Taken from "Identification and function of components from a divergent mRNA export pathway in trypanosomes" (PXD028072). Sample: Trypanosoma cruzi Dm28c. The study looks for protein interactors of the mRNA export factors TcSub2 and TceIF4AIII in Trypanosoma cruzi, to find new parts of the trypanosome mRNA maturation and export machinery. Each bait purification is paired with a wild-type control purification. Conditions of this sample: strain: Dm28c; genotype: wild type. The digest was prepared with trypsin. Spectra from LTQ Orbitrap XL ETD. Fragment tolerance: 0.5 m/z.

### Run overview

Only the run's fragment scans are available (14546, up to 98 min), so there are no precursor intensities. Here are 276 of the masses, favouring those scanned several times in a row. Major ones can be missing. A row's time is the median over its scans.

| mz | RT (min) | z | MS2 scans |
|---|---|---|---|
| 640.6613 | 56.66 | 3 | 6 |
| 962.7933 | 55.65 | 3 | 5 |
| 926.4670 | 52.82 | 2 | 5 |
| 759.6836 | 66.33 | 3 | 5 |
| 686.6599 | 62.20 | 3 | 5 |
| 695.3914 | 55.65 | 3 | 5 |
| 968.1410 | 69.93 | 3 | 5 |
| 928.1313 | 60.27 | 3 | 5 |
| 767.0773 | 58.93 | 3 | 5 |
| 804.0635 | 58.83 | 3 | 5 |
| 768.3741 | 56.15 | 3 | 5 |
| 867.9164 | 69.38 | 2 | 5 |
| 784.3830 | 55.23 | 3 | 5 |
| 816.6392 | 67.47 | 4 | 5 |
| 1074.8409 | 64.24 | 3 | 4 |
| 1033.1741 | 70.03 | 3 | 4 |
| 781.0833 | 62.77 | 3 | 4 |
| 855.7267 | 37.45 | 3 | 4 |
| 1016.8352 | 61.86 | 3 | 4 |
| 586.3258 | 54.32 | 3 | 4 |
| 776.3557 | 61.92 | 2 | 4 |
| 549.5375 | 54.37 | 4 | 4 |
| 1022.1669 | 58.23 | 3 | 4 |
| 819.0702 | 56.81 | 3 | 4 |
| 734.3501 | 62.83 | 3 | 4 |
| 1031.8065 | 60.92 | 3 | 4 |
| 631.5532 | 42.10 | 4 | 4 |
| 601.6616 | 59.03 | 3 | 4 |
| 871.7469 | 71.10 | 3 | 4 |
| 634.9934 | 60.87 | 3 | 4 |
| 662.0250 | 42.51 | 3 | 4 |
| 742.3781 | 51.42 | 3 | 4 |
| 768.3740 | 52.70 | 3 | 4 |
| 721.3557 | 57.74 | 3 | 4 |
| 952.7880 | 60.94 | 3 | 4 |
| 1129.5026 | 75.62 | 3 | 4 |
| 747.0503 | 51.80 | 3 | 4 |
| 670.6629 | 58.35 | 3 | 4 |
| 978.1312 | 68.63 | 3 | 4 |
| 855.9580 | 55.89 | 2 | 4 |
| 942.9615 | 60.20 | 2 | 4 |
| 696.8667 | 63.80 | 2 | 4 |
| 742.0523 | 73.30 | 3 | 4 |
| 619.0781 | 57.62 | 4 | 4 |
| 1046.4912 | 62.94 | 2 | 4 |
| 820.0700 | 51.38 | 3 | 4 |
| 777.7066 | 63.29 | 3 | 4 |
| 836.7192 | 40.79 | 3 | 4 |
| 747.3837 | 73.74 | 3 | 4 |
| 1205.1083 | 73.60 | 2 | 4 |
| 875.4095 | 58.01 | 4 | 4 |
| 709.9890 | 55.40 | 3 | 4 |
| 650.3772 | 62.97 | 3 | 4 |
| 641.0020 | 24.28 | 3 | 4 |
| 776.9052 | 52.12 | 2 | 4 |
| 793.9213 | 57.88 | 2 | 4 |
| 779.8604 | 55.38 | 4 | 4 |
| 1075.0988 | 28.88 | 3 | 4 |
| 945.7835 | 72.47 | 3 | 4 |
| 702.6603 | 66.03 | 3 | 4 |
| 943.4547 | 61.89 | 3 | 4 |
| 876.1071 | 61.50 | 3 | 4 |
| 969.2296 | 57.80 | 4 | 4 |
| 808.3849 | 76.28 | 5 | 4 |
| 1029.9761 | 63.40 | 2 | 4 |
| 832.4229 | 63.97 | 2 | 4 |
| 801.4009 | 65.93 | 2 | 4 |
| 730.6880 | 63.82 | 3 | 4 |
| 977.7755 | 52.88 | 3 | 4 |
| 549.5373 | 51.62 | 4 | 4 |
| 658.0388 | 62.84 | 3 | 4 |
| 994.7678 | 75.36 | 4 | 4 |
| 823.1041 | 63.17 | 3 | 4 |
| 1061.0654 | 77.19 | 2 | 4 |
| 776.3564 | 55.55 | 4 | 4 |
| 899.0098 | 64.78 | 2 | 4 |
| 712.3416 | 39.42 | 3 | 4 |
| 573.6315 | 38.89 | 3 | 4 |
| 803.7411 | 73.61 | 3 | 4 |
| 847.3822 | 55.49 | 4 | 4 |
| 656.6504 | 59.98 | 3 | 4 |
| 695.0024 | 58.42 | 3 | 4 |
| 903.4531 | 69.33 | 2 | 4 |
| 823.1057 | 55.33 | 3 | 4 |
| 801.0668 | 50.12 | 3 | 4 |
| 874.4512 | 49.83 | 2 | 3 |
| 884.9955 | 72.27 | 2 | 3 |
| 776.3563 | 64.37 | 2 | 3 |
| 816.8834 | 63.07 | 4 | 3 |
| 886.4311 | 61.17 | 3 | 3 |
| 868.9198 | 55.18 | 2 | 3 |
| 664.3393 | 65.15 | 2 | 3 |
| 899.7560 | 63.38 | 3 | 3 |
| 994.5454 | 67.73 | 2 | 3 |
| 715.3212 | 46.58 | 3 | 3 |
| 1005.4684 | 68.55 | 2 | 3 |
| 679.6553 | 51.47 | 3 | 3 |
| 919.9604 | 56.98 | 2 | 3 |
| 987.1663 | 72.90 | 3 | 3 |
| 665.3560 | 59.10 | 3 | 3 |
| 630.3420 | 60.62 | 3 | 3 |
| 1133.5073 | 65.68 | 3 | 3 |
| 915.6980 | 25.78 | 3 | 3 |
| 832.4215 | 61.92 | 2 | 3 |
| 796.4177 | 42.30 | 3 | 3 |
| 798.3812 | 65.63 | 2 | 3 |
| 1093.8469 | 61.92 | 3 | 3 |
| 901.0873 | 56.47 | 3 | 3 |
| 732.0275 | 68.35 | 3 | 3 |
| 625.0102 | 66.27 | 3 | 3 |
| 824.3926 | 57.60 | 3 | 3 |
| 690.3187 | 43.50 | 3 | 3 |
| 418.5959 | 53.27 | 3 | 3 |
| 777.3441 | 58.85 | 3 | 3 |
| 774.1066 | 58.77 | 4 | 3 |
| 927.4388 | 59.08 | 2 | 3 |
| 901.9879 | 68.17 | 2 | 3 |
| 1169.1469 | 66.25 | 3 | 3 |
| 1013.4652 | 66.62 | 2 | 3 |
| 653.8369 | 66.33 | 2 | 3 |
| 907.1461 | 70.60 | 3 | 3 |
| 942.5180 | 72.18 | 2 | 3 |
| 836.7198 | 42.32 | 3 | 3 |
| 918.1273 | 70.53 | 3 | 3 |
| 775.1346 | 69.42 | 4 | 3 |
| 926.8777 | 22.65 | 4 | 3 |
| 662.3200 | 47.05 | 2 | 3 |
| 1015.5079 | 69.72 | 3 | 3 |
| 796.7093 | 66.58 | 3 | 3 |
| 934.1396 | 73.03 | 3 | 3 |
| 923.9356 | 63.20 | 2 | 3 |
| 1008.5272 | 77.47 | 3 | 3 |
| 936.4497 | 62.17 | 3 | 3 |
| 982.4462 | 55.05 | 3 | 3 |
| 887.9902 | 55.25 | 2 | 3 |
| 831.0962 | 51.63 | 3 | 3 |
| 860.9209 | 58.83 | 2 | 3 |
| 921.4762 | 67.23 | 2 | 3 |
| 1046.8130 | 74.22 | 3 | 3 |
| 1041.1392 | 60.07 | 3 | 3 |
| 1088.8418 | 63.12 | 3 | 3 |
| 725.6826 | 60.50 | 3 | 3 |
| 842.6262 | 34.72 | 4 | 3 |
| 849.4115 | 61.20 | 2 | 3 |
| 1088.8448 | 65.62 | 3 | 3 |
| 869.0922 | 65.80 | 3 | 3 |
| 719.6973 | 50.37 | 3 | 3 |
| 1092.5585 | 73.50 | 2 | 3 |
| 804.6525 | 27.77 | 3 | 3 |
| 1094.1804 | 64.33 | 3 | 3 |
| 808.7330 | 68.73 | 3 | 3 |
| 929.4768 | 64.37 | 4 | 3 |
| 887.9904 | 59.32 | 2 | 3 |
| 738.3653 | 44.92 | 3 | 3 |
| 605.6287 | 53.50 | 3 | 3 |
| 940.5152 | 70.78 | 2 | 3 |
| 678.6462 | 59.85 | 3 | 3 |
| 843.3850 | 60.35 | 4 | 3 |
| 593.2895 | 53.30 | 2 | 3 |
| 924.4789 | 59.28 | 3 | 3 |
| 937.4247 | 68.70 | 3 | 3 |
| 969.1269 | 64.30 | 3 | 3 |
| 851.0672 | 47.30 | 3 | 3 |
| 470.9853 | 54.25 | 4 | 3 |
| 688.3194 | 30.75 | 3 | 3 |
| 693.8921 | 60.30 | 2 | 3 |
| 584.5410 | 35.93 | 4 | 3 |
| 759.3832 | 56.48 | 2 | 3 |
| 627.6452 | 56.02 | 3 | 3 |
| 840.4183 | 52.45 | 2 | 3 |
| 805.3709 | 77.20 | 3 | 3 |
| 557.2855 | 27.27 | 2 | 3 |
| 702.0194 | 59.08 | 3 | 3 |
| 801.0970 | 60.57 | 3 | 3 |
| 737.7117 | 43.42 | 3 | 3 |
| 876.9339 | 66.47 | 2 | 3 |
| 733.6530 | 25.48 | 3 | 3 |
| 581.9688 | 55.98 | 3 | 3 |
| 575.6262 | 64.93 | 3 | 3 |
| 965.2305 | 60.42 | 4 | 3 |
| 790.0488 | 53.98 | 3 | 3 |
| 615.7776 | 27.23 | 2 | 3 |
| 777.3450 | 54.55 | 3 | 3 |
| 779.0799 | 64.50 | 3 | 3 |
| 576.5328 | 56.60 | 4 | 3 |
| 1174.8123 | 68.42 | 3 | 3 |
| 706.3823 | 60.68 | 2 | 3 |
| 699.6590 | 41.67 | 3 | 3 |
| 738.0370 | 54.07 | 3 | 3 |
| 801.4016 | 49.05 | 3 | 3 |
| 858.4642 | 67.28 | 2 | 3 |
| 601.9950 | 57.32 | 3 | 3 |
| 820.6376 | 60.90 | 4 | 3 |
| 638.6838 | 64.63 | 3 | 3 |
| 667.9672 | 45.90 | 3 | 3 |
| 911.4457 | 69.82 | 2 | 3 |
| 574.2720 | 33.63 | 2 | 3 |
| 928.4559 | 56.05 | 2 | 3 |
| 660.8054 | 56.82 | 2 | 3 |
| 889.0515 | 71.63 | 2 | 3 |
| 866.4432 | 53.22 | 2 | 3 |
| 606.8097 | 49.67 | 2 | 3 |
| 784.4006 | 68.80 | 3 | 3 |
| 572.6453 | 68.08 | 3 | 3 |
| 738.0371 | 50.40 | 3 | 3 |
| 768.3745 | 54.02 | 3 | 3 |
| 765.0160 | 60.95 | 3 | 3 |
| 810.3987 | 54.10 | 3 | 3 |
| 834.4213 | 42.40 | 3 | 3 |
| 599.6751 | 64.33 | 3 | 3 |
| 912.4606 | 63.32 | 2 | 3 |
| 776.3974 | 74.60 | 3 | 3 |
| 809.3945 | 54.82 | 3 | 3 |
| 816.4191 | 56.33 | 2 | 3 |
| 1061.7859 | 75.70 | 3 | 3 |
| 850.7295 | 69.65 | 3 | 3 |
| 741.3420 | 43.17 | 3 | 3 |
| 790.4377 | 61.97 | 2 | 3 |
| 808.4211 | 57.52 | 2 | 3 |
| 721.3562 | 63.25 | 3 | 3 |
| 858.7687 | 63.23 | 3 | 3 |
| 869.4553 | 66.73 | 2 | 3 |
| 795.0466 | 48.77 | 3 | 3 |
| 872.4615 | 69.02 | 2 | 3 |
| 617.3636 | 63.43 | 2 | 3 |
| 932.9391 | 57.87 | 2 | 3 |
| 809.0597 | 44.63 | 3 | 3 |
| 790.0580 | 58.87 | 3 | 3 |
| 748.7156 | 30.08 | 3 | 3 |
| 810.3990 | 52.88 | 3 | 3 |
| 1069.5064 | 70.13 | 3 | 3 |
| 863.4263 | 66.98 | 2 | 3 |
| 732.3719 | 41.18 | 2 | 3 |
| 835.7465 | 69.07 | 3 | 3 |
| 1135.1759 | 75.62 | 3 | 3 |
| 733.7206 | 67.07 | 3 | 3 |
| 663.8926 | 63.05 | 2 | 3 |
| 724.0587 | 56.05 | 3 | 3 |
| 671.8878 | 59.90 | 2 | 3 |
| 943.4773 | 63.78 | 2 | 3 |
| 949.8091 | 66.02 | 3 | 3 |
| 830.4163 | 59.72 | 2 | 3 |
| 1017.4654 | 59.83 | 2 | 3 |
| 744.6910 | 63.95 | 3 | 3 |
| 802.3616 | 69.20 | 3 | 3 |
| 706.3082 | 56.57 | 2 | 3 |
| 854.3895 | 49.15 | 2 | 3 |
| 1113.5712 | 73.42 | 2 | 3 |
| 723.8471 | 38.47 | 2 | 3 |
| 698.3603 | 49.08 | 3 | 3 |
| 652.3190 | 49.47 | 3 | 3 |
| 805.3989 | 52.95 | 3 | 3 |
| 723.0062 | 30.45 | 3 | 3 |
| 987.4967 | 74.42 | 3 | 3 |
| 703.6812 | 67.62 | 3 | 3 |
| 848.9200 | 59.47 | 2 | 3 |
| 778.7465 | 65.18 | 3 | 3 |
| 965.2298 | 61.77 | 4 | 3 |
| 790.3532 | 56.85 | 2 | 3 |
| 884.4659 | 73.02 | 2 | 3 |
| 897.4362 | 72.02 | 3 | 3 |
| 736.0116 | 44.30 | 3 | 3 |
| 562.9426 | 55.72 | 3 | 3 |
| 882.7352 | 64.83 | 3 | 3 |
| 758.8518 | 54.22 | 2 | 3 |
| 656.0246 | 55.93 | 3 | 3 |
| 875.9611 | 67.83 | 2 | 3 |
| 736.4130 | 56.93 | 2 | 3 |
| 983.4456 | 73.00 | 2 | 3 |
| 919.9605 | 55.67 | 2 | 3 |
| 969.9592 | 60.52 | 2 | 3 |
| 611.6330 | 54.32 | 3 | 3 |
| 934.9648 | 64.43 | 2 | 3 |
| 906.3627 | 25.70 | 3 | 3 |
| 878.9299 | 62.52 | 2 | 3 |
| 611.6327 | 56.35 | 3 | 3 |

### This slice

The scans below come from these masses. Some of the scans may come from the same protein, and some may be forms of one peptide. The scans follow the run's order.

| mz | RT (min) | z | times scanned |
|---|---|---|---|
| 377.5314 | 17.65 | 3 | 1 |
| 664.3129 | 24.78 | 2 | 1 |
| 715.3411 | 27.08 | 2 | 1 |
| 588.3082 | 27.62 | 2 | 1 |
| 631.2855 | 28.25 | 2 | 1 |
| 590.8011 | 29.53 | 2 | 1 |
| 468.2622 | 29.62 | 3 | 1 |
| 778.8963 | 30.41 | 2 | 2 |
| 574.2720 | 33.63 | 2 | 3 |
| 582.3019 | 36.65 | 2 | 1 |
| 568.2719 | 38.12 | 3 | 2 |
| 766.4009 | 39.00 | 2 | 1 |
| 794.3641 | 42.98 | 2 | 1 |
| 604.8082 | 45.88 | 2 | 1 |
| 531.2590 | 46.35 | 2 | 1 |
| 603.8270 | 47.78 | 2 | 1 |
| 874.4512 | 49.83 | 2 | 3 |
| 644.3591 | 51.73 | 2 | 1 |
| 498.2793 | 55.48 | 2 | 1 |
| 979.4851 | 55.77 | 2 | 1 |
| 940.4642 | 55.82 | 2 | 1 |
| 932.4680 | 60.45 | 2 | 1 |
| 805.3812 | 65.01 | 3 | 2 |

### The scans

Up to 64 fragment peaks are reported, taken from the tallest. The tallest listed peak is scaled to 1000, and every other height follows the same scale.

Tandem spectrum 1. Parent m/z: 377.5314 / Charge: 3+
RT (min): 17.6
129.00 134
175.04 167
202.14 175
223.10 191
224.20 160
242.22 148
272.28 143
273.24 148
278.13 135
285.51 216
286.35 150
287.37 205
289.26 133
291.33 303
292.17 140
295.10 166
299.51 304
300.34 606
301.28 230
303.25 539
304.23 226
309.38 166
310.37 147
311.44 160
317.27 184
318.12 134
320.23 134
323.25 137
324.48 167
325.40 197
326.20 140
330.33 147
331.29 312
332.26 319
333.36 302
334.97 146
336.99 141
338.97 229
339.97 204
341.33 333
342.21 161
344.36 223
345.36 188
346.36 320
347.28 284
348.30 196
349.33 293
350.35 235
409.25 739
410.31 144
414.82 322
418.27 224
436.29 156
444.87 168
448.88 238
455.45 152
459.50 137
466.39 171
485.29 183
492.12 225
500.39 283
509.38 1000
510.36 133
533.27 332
Ions assigned: {"509.38": "y8++", "303.25": "y2", "533.27": "y4", "414.82": "b7++", "418.27": "y3", "175.04": "y1", "242.22": "b2 or b4++"}
Suggested sequence: LKQLDDDQR
Certainty: high, 99%

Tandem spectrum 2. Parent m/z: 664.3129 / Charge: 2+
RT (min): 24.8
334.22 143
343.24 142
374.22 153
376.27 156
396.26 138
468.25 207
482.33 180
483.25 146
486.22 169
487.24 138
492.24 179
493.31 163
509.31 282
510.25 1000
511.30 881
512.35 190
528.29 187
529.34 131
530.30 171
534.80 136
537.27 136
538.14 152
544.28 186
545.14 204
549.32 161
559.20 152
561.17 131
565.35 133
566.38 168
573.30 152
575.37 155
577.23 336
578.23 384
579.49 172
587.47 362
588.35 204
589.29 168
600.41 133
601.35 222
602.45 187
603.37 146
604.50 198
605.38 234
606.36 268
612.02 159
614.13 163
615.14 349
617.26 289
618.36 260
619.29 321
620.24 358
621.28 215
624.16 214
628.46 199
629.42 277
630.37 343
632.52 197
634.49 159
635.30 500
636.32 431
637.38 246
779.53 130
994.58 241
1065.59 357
Ions assigned: {"1065.59": "y9", "615.14": "y10++", "994.58": "y8", "549.32": "b5", "374.22": "y3", "334.22": "b3", "779.53": "y6"}
Suggested sequence: VYASQEEM[Oxidation]INK
Certainty: fairly high, 90%

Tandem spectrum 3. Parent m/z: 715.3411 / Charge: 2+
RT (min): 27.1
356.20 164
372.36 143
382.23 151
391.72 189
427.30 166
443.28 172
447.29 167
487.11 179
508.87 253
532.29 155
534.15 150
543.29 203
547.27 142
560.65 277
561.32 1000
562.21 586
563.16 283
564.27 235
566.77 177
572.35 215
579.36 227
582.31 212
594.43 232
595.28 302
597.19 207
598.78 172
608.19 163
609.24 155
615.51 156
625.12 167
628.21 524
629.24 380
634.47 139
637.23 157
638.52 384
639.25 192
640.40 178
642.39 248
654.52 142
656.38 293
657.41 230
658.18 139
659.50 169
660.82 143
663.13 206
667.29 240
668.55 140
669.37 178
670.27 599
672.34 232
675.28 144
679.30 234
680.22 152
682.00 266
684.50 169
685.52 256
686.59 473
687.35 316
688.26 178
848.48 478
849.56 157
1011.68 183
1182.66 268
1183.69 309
Ions assigned: {"848.48": "y7", "1182.66": "y10", "685.52": "y6", "572.35": "y5", "582.31": "b5", "1011.68": "y8", "443.28": "y4", "849.56": "y7 iso1", "372.36": "y3"}
Suggested sequence: SC[Carbamidomethyl]GNYYLEAKPK
Certainty: high, 99%

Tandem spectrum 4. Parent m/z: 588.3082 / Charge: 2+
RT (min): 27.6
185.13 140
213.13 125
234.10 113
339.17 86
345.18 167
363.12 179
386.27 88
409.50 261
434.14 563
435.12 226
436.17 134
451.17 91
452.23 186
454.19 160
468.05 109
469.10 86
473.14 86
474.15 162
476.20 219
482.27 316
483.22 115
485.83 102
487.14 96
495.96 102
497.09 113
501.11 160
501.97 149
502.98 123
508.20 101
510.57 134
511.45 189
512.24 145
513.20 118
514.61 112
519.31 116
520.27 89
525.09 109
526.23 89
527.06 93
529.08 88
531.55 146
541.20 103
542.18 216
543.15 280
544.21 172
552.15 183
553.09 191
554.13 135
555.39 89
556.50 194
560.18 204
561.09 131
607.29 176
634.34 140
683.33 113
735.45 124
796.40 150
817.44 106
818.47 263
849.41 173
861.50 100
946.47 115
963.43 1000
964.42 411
Ions assigned: {"963.43": "y8", "964.42": "y8 iso1", "482.27": "y8++", "476.20": "y4", "363.12": "y3", "607.29": "y5", "849.41": "y7", "345.18": "y3-H2O", "796.40": "b7-NH3", "185.13": "a2", "213.13": "b2", "735.45": "y6", "234.10": "y2", "683.33": "b6-NH3"}
Suggested sequence: IVNNQMIESK
Certainty: high, 99%

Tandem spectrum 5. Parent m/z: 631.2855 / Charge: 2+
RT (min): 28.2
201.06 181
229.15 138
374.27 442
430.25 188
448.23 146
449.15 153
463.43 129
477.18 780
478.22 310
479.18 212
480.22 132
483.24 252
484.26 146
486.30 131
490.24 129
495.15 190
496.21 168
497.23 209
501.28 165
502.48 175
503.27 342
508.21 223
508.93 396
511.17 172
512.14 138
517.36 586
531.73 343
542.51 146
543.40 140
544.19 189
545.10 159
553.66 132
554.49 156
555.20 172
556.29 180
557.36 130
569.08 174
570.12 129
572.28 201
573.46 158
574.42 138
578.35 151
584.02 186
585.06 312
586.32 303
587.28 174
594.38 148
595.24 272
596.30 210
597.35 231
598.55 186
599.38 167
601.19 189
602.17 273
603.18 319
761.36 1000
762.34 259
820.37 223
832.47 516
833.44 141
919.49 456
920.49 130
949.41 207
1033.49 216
Ions assigned: {"761.36": "y6", "517.36": "y9++", "832.47": "y7", "919.49": "y8", "374.27": "y3", "503.27": "y4", "762.34": "y6 iso1", "483.24": "b5-H2O", "1033.49": "y9", "430.25": "b4", "501.28": "b5", "833.44": "y7 iso1", "229.15": "b2", "486.30": "y4-NH3", "920.49": "y8 iso1"}
Suggested sequence: DLNSAEEEAQR
Certainty: high, 99%

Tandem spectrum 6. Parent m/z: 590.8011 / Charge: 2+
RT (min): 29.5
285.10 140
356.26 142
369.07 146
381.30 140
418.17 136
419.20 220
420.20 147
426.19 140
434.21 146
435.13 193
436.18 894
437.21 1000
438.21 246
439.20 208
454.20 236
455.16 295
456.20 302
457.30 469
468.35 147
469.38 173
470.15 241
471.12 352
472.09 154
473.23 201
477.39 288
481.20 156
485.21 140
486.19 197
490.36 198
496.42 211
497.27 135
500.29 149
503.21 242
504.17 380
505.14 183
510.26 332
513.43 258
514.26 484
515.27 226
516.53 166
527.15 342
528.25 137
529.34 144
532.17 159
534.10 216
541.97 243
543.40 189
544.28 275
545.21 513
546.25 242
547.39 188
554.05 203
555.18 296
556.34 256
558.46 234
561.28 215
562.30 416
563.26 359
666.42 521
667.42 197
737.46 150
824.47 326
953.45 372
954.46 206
Ions assigned: {"666.42": "y6", "514.26": "b5", "953.45": "y9", "510.26": "y4", "824.47": "y8", "477.39": "y9++", "515.27": "b5 iso1", "954.46": "y9 iso1", "667.42": "y6 iso1", "737.46": "y7", "356.26": "b3", "381.30": "y3"}
Suggested sequence: LLESAGVEM[Oxidation]SK with an M+1 precursor
Certainty: high, 99%

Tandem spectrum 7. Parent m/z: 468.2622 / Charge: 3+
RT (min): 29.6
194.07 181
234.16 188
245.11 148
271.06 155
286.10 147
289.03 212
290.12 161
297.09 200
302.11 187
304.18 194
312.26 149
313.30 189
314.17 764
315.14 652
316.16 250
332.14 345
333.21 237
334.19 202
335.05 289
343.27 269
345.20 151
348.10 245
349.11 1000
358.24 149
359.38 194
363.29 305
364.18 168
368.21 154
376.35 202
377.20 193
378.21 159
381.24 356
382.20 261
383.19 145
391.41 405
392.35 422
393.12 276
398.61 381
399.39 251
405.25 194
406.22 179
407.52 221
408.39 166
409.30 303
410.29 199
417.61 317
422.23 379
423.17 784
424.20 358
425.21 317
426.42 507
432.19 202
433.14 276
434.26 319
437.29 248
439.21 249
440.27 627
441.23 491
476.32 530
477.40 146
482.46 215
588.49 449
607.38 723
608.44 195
Compared with scan 4, the neutral mass is about 227.16 Da heavier. Shared peaks include scan 4's y2, y3, y4, y5 and y8++. Moved by the same mass: scan 4's b2 to 440.27 (b4 here).
Ions assigned: {"607.38": "y5", "440.27": "b4", "476.32": "y4", "588.49": "y10++", "363.29": "y3", "335.05": "b6++", "482.46": "y8++", "608.44": "y5 iso1", "313.30": "a3", "234.16": "y2", "368.21": "y6++", "477.40": "y4 iso1"}
Suggested sequence: VKIVNNQMIESK
Certainty: high, 99%

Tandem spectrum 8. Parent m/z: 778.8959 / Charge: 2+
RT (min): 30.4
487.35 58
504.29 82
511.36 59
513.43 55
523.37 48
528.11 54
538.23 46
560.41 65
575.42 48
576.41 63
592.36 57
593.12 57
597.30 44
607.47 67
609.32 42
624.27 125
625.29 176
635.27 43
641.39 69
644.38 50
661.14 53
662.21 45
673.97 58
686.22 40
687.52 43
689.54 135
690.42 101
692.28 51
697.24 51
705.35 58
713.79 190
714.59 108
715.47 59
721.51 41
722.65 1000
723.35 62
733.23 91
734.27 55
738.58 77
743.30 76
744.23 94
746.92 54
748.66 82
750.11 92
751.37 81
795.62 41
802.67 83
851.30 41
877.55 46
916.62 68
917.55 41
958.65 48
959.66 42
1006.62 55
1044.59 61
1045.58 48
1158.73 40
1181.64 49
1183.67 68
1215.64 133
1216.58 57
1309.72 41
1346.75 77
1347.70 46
Ions assigned: {"722.65": "y13++", "689.54": "y6", "1215.64": "y11", "624.27": "b6-NH3", "802.67": "y7", "504.29": "y4", "1346.75": "y12", "641.39": "b6", "916.62": "y8", "1044.59": "y9", "487.35": "y4-NH3", "1216.58": "y11 iso1", "513.43": "b5", "1181.64": "b11", "1045.58": "y9 iso1", "575.42": "y5", "1347.70": "y12 iso1", "917.55": "y8 iso1", "1309.72": "b12", "1158.73": "y10"}
Suggested sequence: IPMGNQNLNAQQTK
Certainty: high, 99%

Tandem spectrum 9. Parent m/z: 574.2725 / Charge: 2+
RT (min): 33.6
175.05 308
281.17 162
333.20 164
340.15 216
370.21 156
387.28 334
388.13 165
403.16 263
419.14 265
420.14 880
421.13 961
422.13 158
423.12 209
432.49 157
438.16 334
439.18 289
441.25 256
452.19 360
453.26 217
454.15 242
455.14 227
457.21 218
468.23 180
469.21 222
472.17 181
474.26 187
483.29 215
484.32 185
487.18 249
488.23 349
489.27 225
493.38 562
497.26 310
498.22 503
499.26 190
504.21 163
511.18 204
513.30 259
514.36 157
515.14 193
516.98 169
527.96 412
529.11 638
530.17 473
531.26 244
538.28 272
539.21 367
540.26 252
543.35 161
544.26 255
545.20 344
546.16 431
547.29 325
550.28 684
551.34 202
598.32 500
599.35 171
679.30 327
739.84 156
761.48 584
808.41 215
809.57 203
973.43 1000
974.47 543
Ions assigned: nothing assigned
Suggested sequence: not identified

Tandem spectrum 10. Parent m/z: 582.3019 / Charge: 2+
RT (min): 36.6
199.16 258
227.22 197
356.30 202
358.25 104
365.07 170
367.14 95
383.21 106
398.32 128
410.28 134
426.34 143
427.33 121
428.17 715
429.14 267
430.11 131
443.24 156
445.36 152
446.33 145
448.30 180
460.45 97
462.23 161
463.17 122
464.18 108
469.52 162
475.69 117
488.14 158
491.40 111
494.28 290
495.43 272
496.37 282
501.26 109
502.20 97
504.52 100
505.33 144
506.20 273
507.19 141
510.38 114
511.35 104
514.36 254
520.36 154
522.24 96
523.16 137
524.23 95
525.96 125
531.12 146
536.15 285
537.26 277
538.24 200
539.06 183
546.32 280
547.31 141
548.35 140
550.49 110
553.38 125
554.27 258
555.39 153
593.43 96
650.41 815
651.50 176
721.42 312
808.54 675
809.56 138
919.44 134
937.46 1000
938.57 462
Ions assigned: {"937.46": "y9", "650.41": "y6", "808.54": "y8", "938.57": "y9 iso1", "721.42": "y7", "494.28": "y4", "496.37": "b5-H2O", "199.16": "a2", "514.36": "b5", "356.30": "b3", "227.22": "b2", "651.50": "y6 iso1", "469.52": "y9++", "443.24": "b4", "809.56": "y8 iso1", "919.44": "y9-H2O", "525.96": "y10++", "553.38": "b6-H2O", "593.43": "y5"}
Suggested sequence: LLESAGVEMSK
Certainty: fairly high, 90%
Other possibilities: LLESAGVEM[Oxidation]AK - very low, 10%

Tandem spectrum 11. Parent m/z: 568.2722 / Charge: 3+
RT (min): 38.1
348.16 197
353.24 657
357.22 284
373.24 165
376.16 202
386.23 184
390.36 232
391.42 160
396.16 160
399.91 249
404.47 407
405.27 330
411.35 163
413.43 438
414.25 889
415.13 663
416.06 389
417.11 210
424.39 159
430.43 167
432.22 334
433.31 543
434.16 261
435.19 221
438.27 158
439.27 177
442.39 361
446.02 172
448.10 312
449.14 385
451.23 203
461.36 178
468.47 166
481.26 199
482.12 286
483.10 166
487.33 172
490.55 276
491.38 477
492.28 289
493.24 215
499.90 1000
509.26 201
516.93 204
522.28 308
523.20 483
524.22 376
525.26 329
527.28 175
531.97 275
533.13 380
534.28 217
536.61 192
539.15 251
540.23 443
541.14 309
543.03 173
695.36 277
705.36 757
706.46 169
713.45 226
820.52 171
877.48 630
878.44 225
Ions assigned: {"499.90": "b9++", "705.36": "y6", "877.48": "y8", "442.39": "b8++", "357.22": "b6++", "695.36": "b6-H2O", "713.45": "b6", "878.44": "y8 iso1", "439.27": "y8++", "820.52": "y7", "706.46": "y6 iso1"}
Suggested sequence: ERPNESLGDPSSWTK
Certainty: fairly high, 90%

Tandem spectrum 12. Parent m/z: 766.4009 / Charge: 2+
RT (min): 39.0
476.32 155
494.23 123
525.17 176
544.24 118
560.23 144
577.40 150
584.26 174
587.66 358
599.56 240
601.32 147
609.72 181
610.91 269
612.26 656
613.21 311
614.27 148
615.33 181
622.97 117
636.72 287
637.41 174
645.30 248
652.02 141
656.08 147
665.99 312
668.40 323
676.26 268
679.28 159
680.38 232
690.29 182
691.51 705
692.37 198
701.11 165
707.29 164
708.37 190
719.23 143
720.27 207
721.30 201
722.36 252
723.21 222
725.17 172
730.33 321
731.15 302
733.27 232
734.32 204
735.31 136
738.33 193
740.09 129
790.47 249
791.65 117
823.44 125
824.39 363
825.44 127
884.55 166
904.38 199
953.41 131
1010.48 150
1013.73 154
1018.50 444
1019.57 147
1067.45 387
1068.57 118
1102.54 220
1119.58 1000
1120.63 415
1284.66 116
Ions assigned: {"1119.58": "y10", "691.51": "y6", "1018.50": "y9", "1120.63": "y10 iso1", "790.47": "y7", "1102.54": "y10-NH3", "904.38": "y8", "692.37": "y6 iso1", "476.32": "y4", "577.40": "y5", "1019.57": "y9 iso1", "560.23": "y5-NH3 or y10++", "823.44": "b8-H2O", "791.65": "y7 iso1", "1284.66": "b12"}
Suggested sequence: EIAVTNNVNTDITK
Certainty: high, 99%

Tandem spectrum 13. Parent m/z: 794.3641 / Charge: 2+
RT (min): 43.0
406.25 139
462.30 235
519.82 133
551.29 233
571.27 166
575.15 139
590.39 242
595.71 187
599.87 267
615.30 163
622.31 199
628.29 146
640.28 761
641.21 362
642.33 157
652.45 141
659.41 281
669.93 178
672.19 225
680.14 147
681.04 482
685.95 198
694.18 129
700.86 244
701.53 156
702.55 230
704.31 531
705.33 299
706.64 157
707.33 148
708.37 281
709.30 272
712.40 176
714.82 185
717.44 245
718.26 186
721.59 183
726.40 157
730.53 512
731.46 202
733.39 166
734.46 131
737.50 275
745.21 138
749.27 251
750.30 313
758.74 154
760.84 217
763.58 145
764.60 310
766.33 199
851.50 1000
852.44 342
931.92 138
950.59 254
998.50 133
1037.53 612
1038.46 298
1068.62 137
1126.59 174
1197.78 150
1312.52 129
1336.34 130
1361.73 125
Ions assigned: {"851.50": "y7", "1037.53": "y9", "704.31": "y6", "730.53": "y12++", "681.04": "y11++", "852.44": "y7 iso1", "705.33": "y6 iso1", "1038.46": "y9 iso1", "737.50": "b7", "950.59": "y8", "590.39": "y5", "462.30": "y4", "551.29": "b5", "1126.59": "b10", "998.50": "b9", "1312.52": "b12"}
Suggested sequence: GAVYC[Carbamidomethyl]SVFNQDATR
Certainty: high, 99%

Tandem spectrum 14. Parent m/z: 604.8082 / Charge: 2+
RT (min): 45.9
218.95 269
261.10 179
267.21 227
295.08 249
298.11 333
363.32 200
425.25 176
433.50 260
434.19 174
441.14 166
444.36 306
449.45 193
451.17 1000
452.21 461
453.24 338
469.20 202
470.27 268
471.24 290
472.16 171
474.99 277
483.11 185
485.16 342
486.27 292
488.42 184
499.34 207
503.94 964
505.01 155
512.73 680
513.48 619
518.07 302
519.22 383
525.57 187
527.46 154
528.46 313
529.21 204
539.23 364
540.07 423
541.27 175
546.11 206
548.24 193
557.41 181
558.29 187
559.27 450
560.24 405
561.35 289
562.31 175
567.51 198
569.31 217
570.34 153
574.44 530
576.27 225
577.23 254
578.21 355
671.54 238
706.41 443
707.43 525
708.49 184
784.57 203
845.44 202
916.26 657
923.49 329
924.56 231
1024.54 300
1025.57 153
Ions assigned: {"512.73": "y9++", "559.27": "y5", "706.41": "y6", "923.49": "y8", "444.36": "y4", "1024.54": "y9", "924.56": "y8 iso1", "1025.57": "y9 iso1"}
Suggested sequence: IATGC[Carbamidomethyl]FDGLVR
Certainty: high, 99%

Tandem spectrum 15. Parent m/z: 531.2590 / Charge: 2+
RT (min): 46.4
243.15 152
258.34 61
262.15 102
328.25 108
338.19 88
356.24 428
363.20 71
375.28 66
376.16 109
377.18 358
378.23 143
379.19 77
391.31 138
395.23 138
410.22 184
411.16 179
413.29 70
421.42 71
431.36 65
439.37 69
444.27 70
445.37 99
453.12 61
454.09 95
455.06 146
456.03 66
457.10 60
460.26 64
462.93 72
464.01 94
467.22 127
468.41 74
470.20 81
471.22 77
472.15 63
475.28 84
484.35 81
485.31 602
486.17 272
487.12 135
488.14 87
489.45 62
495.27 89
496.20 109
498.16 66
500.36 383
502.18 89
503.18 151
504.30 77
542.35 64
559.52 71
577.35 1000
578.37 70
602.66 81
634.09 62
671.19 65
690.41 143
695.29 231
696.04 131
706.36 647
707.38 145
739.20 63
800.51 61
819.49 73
Ions assigned: {"577.35": "y5", "706.36": "y6", "485.31": "b4", "356.24": "b3", "410.22": "y7++", "243.15": "b2", "707.38": "y6 iso1", "391.31": "y3", "467.22": "b4-H2O or y8++", "328.25": "a3", "338.19": "b3-H2O", "819.49": "y7", "578.37": "y5 iso1", "542.35": "b5"}
Suggested sequence: EILEGESER
Certainty: high, 99%

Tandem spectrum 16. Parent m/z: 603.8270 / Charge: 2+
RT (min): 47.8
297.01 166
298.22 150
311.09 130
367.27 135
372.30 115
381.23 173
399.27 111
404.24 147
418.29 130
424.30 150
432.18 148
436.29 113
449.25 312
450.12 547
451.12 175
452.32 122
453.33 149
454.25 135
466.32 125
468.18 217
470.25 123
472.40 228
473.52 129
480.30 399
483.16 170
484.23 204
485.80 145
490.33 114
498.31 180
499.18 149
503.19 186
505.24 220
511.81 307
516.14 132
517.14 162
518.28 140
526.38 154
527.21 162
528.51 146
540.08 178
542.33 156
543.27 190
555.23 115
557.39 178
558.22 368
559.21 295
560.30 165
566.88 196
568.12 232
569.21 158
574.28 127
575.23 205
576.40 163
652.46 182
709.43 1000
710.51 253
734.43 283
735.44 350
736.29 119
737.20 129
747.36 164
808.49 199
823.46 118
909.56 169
Ions assigned: {"709.43": "y6", "480.30": "b5-H2O", "511.81": "y9++", "710.51": "y6 iso1", "505.24": "y4", "808.49": "y7", "652.46": "y5", "498.31": "b5", "909.56": "y8", "404.24": "y3", "399.27": "b4"}
Suggested sequence: AIITVGFTDNR
Certainty: high, 99%

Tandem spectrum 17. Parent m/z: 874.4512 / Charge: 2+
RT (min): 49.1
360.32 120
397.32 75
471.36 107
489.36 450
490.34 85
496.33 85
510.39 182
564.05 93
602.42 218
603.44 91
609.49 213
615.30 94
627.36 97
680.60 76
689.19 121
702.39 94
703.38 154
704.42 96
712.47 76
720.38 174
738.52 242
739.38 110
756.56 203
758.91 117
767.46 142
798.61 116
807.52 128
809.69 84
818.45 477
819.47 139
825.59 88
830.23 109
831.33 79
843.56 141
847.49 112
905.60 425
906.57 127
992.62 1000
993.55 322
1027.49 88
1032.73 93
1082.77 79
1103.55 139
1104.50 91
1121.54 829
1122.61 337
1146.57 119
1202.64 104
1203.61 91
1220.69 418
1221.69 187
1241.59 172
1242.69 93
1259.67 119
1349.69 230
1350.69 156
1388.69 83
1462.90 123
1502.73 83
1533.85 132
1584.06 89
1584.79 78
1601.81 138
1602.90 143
Ions assigned: {"992.62": "y9", "1121.54": "y10", "818.45": "y7", "489.36": "y4", "905.60": "y8", "1220.69": "y11", "1122.61": "y10 iso1", "993.55": "y9 iso1", "738.52": "b7-H2O", "1349.69": "y12", "602.42": "y5", "609.49": "b6-H2O", "756.56": "b7", "1221.69": "y11 iso1", "510.39": "b5-H2O", "1241.59": "b12-H2O", "1350.69": "y12 iso1", "703.38": "y6", "1602.90": "b15 iso1", "767.46": "y14++", "843.56": "b8", "819.47": "y7 iso1", "1103.55": "y10-H2O", "1601.81": "b15", "1533.85": "y14", "906.57": "y8 iso1", "1462.90": "y13", "360.32": "y3", "1146.57": "b11", "1259.67": "b12", "739.38": "b7-H2O iso1", "471.36": "y4-H2O", "1202.64": "y11-H2O", "627.36": "b6", "1242.69": "b12-H2O iso1", "1203.61": "y11-H2O iso1", "1104.50": "y10-H2O iso1", "603.44": "y5 iso1", "1027.49": "b10-H2O", "825.59": "b8-H2O", "490.34": "y4 iso1", "1502.73": "b14", "1388.69": "b13", "1584.79": "b15-NH3"}
Suggested sequence: TIALEVESSDTIENVK
Certainty: high, 99%

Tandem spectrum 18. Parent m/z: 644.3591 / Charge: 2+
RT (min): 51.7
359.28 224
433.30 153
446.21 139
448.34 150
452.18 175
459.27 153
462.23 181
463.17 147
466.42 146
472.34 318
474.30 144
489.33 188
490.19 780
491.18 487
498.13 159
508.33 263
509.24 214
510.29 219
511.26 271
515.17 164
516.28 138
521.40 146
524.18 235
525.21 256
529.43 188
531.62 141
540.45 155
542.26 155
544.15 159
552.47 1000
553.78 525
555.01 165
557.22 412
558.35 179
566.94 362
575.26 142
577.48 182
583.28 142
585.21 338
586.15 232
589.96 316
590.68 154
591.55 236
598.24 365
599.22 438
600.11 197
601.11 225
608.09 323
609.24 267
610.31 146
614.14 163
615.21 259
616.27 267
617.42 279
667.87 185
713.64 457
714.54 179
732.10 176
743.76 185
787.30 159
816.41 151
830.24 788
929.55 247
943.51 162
Ions assigned: {"552.47": "y10++", "713.64": "y7", "557.22": "b5-H2O", "585.21": "y5", "472.34": "y4", "929.55": "b9", "359.28": "y3", "558.35": "b5-H2O iso1", "714.54": "y7 iso1", "943.51": "y9", "816.41": "b8", "575.26": "b5", "446.21": "b4"}
Suggested sequence: AIC[Carbamidomethyl]TEAGLLALR
Certainty: low, 55%

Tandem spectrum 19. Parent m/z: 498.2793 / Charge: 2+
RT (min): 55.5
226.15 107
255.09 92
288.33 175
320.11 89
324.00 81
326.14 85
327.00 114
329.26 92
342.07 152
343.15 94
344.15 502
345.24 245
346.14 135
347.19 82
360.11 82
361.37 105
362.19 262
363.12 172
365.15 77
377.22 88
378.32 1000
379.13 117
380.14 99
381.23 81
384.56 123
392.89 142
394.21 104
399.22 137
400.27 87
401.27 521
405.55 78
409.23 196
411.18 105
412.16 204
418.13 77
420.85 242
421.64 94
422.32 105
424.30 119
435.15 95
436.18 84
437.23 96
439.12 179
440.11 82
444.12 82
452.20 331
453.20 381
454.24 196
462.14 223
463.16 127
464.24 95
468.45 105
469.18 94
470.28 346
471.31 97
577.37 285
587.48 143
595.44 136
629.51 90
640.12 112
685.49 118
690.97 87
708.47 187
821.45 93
Ions assigned: {"378.32": "y7++", "401.27": "y3", "577.37": "b6-H2O", "409.23": "b4", "708.47": "b7", "288.33": "y2", "587.48": "y5", "595.44": "b6", "821.45": "b8", "320.11": "b3-H2O"}
Suggested sequence: [Gln->pyro-Glu]-QEPASVLLR
Certainty: medium, 75%

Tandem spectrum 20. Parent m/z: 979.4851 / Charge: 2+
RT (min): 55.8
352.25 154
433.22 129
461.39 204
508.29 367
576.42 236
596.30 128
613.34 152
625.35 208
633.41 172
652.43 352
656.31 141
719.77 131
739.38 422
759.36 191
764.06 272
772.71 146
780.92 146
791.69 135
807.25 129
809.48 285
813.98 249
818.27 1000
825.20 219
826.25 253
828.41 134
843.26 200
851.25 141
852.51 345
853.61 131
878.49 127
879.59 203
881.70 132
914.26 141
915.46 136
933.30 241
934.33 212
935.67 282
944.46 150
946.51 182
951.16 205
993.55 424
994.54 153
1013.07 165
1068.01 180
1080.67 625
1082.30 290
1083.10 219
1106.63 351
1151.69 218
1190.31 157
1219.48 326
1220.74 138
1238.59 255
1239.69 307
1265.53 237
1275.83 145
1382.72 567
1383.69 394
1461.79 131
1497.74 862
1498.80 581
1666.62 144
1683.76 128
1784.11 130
Ions assigned: {"818.27": "y16++", "1497.74": "y15", "1080.67": "y10", "1498.80": "y15 iso1", "1382.72": "y14", "993.55": "b10", "739.38": "y7", "1383.69": "y14 iso1", "508.29": "y4", "652.43": "y6", "1106.63": "b11", "852.51": "y8", "1219.48": "b12", "1238.59": "y12", "576.42": "b5", "1151.69": "y11", "461.39": "b4", "633.41": "b6", "994.54": "b10 iso1", "1220.74": "y12-H2O", "853.61": "y8 iso1", "1784.11": "b18", "433.22": "a4", "807.25": "b8", "878.49": "b9"}
Suggested sequence: [Gln->pyro-Glu]-QLVHDGSSADLLSGSYAVR
Certainty: high, 99%

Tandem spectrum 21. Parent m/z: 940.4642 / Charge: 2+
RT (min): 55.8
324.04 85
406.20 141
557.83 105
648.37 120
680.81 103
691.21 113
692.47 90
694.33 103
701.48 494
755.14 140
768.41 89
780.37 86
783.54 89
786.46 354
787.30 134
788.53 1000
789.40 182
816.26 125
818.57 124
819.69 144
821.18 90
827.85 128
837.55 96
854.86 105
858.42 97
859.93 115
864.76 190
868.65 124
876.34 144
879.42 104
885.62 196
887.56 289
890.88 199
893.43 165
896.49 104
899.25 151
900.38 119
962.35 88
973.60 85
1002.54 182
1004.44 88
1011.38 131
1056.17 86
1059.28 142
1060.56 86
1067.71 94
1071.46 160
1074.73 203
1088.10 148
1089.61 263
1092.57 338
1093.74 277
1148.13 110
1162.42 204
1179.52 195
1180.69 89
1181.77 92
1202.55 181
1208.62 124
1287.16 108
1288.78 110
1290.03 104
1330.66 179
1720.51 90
Ions assigned: {"788.53": "y8", "701.48": "y7", "1092.57": "b10", "887.56": "y9", "1093.74": "b10 iso1", "1089.61": "y11", "1179.52": "b11", "789.40": "y8 iso1", "1002.54": "y10", "1202.55": "y12", "1330.66": "y13", "1180.69": "b11 iso1"}
Suggested sequence: AM[Oxidation]LFAQLSDVSPDGAVSR
Certainty: fairly high, 90%

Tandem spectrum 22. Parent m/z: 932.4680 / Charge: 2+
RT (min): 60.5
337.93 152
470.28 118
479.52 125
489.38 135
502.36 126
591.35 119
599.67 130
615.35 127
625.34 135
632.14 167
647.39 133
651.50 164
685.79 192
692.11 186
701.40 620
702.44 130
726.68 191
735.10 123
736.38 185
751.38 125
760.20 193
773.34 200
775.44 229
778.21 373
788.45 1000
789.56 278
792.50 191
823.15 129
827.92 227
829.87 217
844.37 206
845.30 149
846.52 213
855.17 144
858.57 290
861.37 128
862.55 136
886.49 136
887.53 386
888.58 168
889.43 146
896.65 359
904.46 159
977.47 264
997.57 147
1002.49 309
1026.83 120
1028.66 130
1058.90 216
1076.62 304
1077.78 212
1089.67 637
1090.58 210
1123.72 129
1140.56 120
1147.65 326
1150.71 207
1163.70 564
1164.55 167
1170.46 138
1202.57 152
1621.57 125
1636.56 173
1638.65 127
Against scan 21, the neutral mass is about 15.99 Da lighter. The peaks in common include scan 21's y7, y8, y9, y10, y11 and y12. Moved by the same mass: that scan's b10 to 1076.62, b11 to 1163.70.
Ions assigned: {"788.45": "y8", "1089.67": "y11", "701.40": "y7", "1163.70": "b11", "887.53": "y9", "1002.49": "y10", "1076.62": "b10", "789.56": "y8 iso1", "977.47": "b9", "775.44": "b7", "1077.78": "b10 iso1", "1090.58": "y11 iso1", "888.58": "y9 iso1", "1164.55": "b11 iso1", "1202.57": "y12", "862.55": "b8", "489.38": "y5", "702.44": "y7 iso1"}
Suggested sequence: AMLFAQLSDVSPDGAVSR
Certainty: fairly high, 90%

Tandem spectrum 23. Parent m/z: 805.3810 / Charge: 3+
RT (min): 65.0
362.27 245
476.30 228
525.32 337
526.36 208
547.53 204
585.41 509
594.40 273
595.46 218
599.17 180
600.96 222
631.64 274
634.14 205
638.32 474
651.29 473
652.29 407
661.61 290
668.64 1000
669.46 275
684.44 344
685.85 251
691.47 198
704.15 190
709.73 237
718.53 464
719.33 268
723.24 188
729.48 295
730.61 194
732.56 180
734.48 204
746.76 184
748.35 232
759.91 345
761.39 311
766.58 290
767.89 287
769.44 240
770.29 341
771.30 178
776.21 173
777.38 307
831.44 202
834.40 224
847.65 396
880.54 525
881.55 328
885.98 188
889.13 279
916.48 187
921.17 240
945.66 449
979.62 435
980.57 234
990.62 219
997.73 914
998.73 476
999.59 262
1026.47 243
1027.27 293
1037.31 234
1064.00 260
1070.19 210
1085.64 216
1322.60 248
Ions assigned: {"668.64": "y12++", "880.54": "y8", "638.32": "y6", "718.53": "b12++", "945.66": "b16++", "979.62": "y9", "847.65": "b7", "525.32": "y5", "881.55": "y8 iso1", "1027.27": "b17++", "766.58": "y7", "767.89": "b13++", "889.13": "b15++", "1322.60": "b11", "362.27": "y4", "980.57": "y9 iso1", "748.35": "b6", "834.40": "y15++"}
Suggested sequence: YNNENIVC[Carbamidomethyl]AEDIVNQIYTGGK
Certainty: high, 99%

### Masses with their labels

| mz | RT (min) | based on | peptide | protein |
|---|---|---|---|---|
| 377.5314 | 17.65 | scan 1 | LKQLDDDQR | Uncharacterized protein (V5BLI8) |
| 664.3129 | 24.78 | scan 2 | VYASQEEM[Oxidation]INK | Uncharacterized protein (V5BLI8) |
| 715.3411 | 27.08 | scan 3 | SC[Carbamidomethyl]GNYYLEAKPK | 60S ribosomal protein L7 (V5DR72) |
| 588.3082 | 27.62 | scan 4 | IVNNQMIESK | 60S ribosomal protein L7 (V5DR72) |
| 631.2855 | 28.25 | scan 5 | DLNSAEEEAQR | Uncharacterized protein (V5BLI8) |
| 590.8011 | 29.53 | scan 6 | LLESAGVEM[Oxidation]SK with an M+1 precursor | Uncharacterized protein (V5BLI8) |
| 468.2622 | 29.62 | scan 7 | VKIVNNQMIESK | 60S ribosomal protein L7 (V5DR72) |
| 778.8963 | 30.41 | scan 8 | IPMGNQNLNAQQTK | Uncharacterized protein (V5ASD7) |
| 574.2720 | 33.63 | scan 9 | no label | - |
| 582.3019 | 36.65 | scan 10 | LLESAGVEMSK | Uncharacterized protein (V5BLI8) |
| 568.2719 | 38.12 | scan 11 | ERPNESLGDPSSWTK | Uncharacterized protein (V5BLI8) |
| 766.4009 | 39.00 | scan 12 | EIAVTNNVNTDITK | Serine-threonine kinase receptor-associated protein (V5BQL6) |
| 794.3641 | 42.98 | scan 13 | GAVYC[Carbamidomethyl]SVFNQDATR | Serine-threonine kinase receptor-associated protein (V5BQL6) |
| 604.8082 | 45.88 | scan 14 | IATGC[Carbamidomethyl]FDGLVR | Serine-threonine kinase receptor-associated protein (V5BQL6) |
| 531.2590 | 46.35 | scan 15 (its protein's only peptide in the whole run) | EILEGESER | Uncharacterized protein (V5BF74) (rests on one peptide) |
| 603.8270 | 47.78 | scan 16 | AIITVGFTDNR | Dipeptidyl-peptidase (V5BL63) |
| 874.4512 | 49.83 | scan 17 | TIALEVESSDTIENVK | FUS1 (or a close relative) |
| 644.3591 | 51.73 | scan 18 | AIC[Carbamidomethyl]TEAGLLALR (uncertain) | 26S proteasome regulatory subunit 4 homolog (V5AV12), if the peptide is right |
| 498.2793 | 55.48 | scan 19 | [Gln->pyro-Glu]-QEPASVLLR (uncertain) | Dipeptidyl-peptidase (V5BL63), if the peptide is right |
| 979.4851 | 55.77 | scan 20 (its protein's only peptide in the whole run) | [Gln->pyro-Glu]-QLVHDGSSADLLSGSYAVR | Eukaryotic translation initiation factor 3 subunit L (V5BV76) (rests on one peptide) |
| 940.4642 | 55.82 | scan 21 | AM[Oxidation]LFAQLSDVSPDGAVSR | Dipeptidyl-peptidase (V5BL63) |
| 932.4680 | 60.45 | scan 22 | AMLFAQLSDVSPDGAVSR | Dipeptidyl-peptidase (V5BL63) |
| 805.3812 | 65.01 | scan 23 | YNNENIVC[Carbamidomethyl]AEDIVNQIYTGGK | 60S ribosomal protein L7 (V5DR72) |

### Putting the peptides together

- Scans 1, 2, 5, 6, 10 and 11: 5 peptides of Uncharacterized protein (TCDM_02558, V5BLI8). These scans cover residues 83-93, 106-120, 147-157, 169-179 and 187-195 of its 322 residues.
- Scans 3, 4, 7 and 23: 4 peptides of 60S ribosomal protein L7 (TCDM_01378, V5DR72). These scans cover residues 71-82 and 161-193 of its 242 residues.
- Scans 12, 13 and 14: 3 peptides of Serine-threonine kinase receptor-associated protein (TCDM_04541, V5BQL6). These scans cover residues 18-31, 85-98 and 138-148 of its 326 residues.
- Scans 16, 21 and 22: 2 peptides of Dipeptidyl-peptidase (TCDM_06384, V5BL63). These scans cover residues 144-154 and 435-452 of its 677 residues. Scan 19 may belong here too.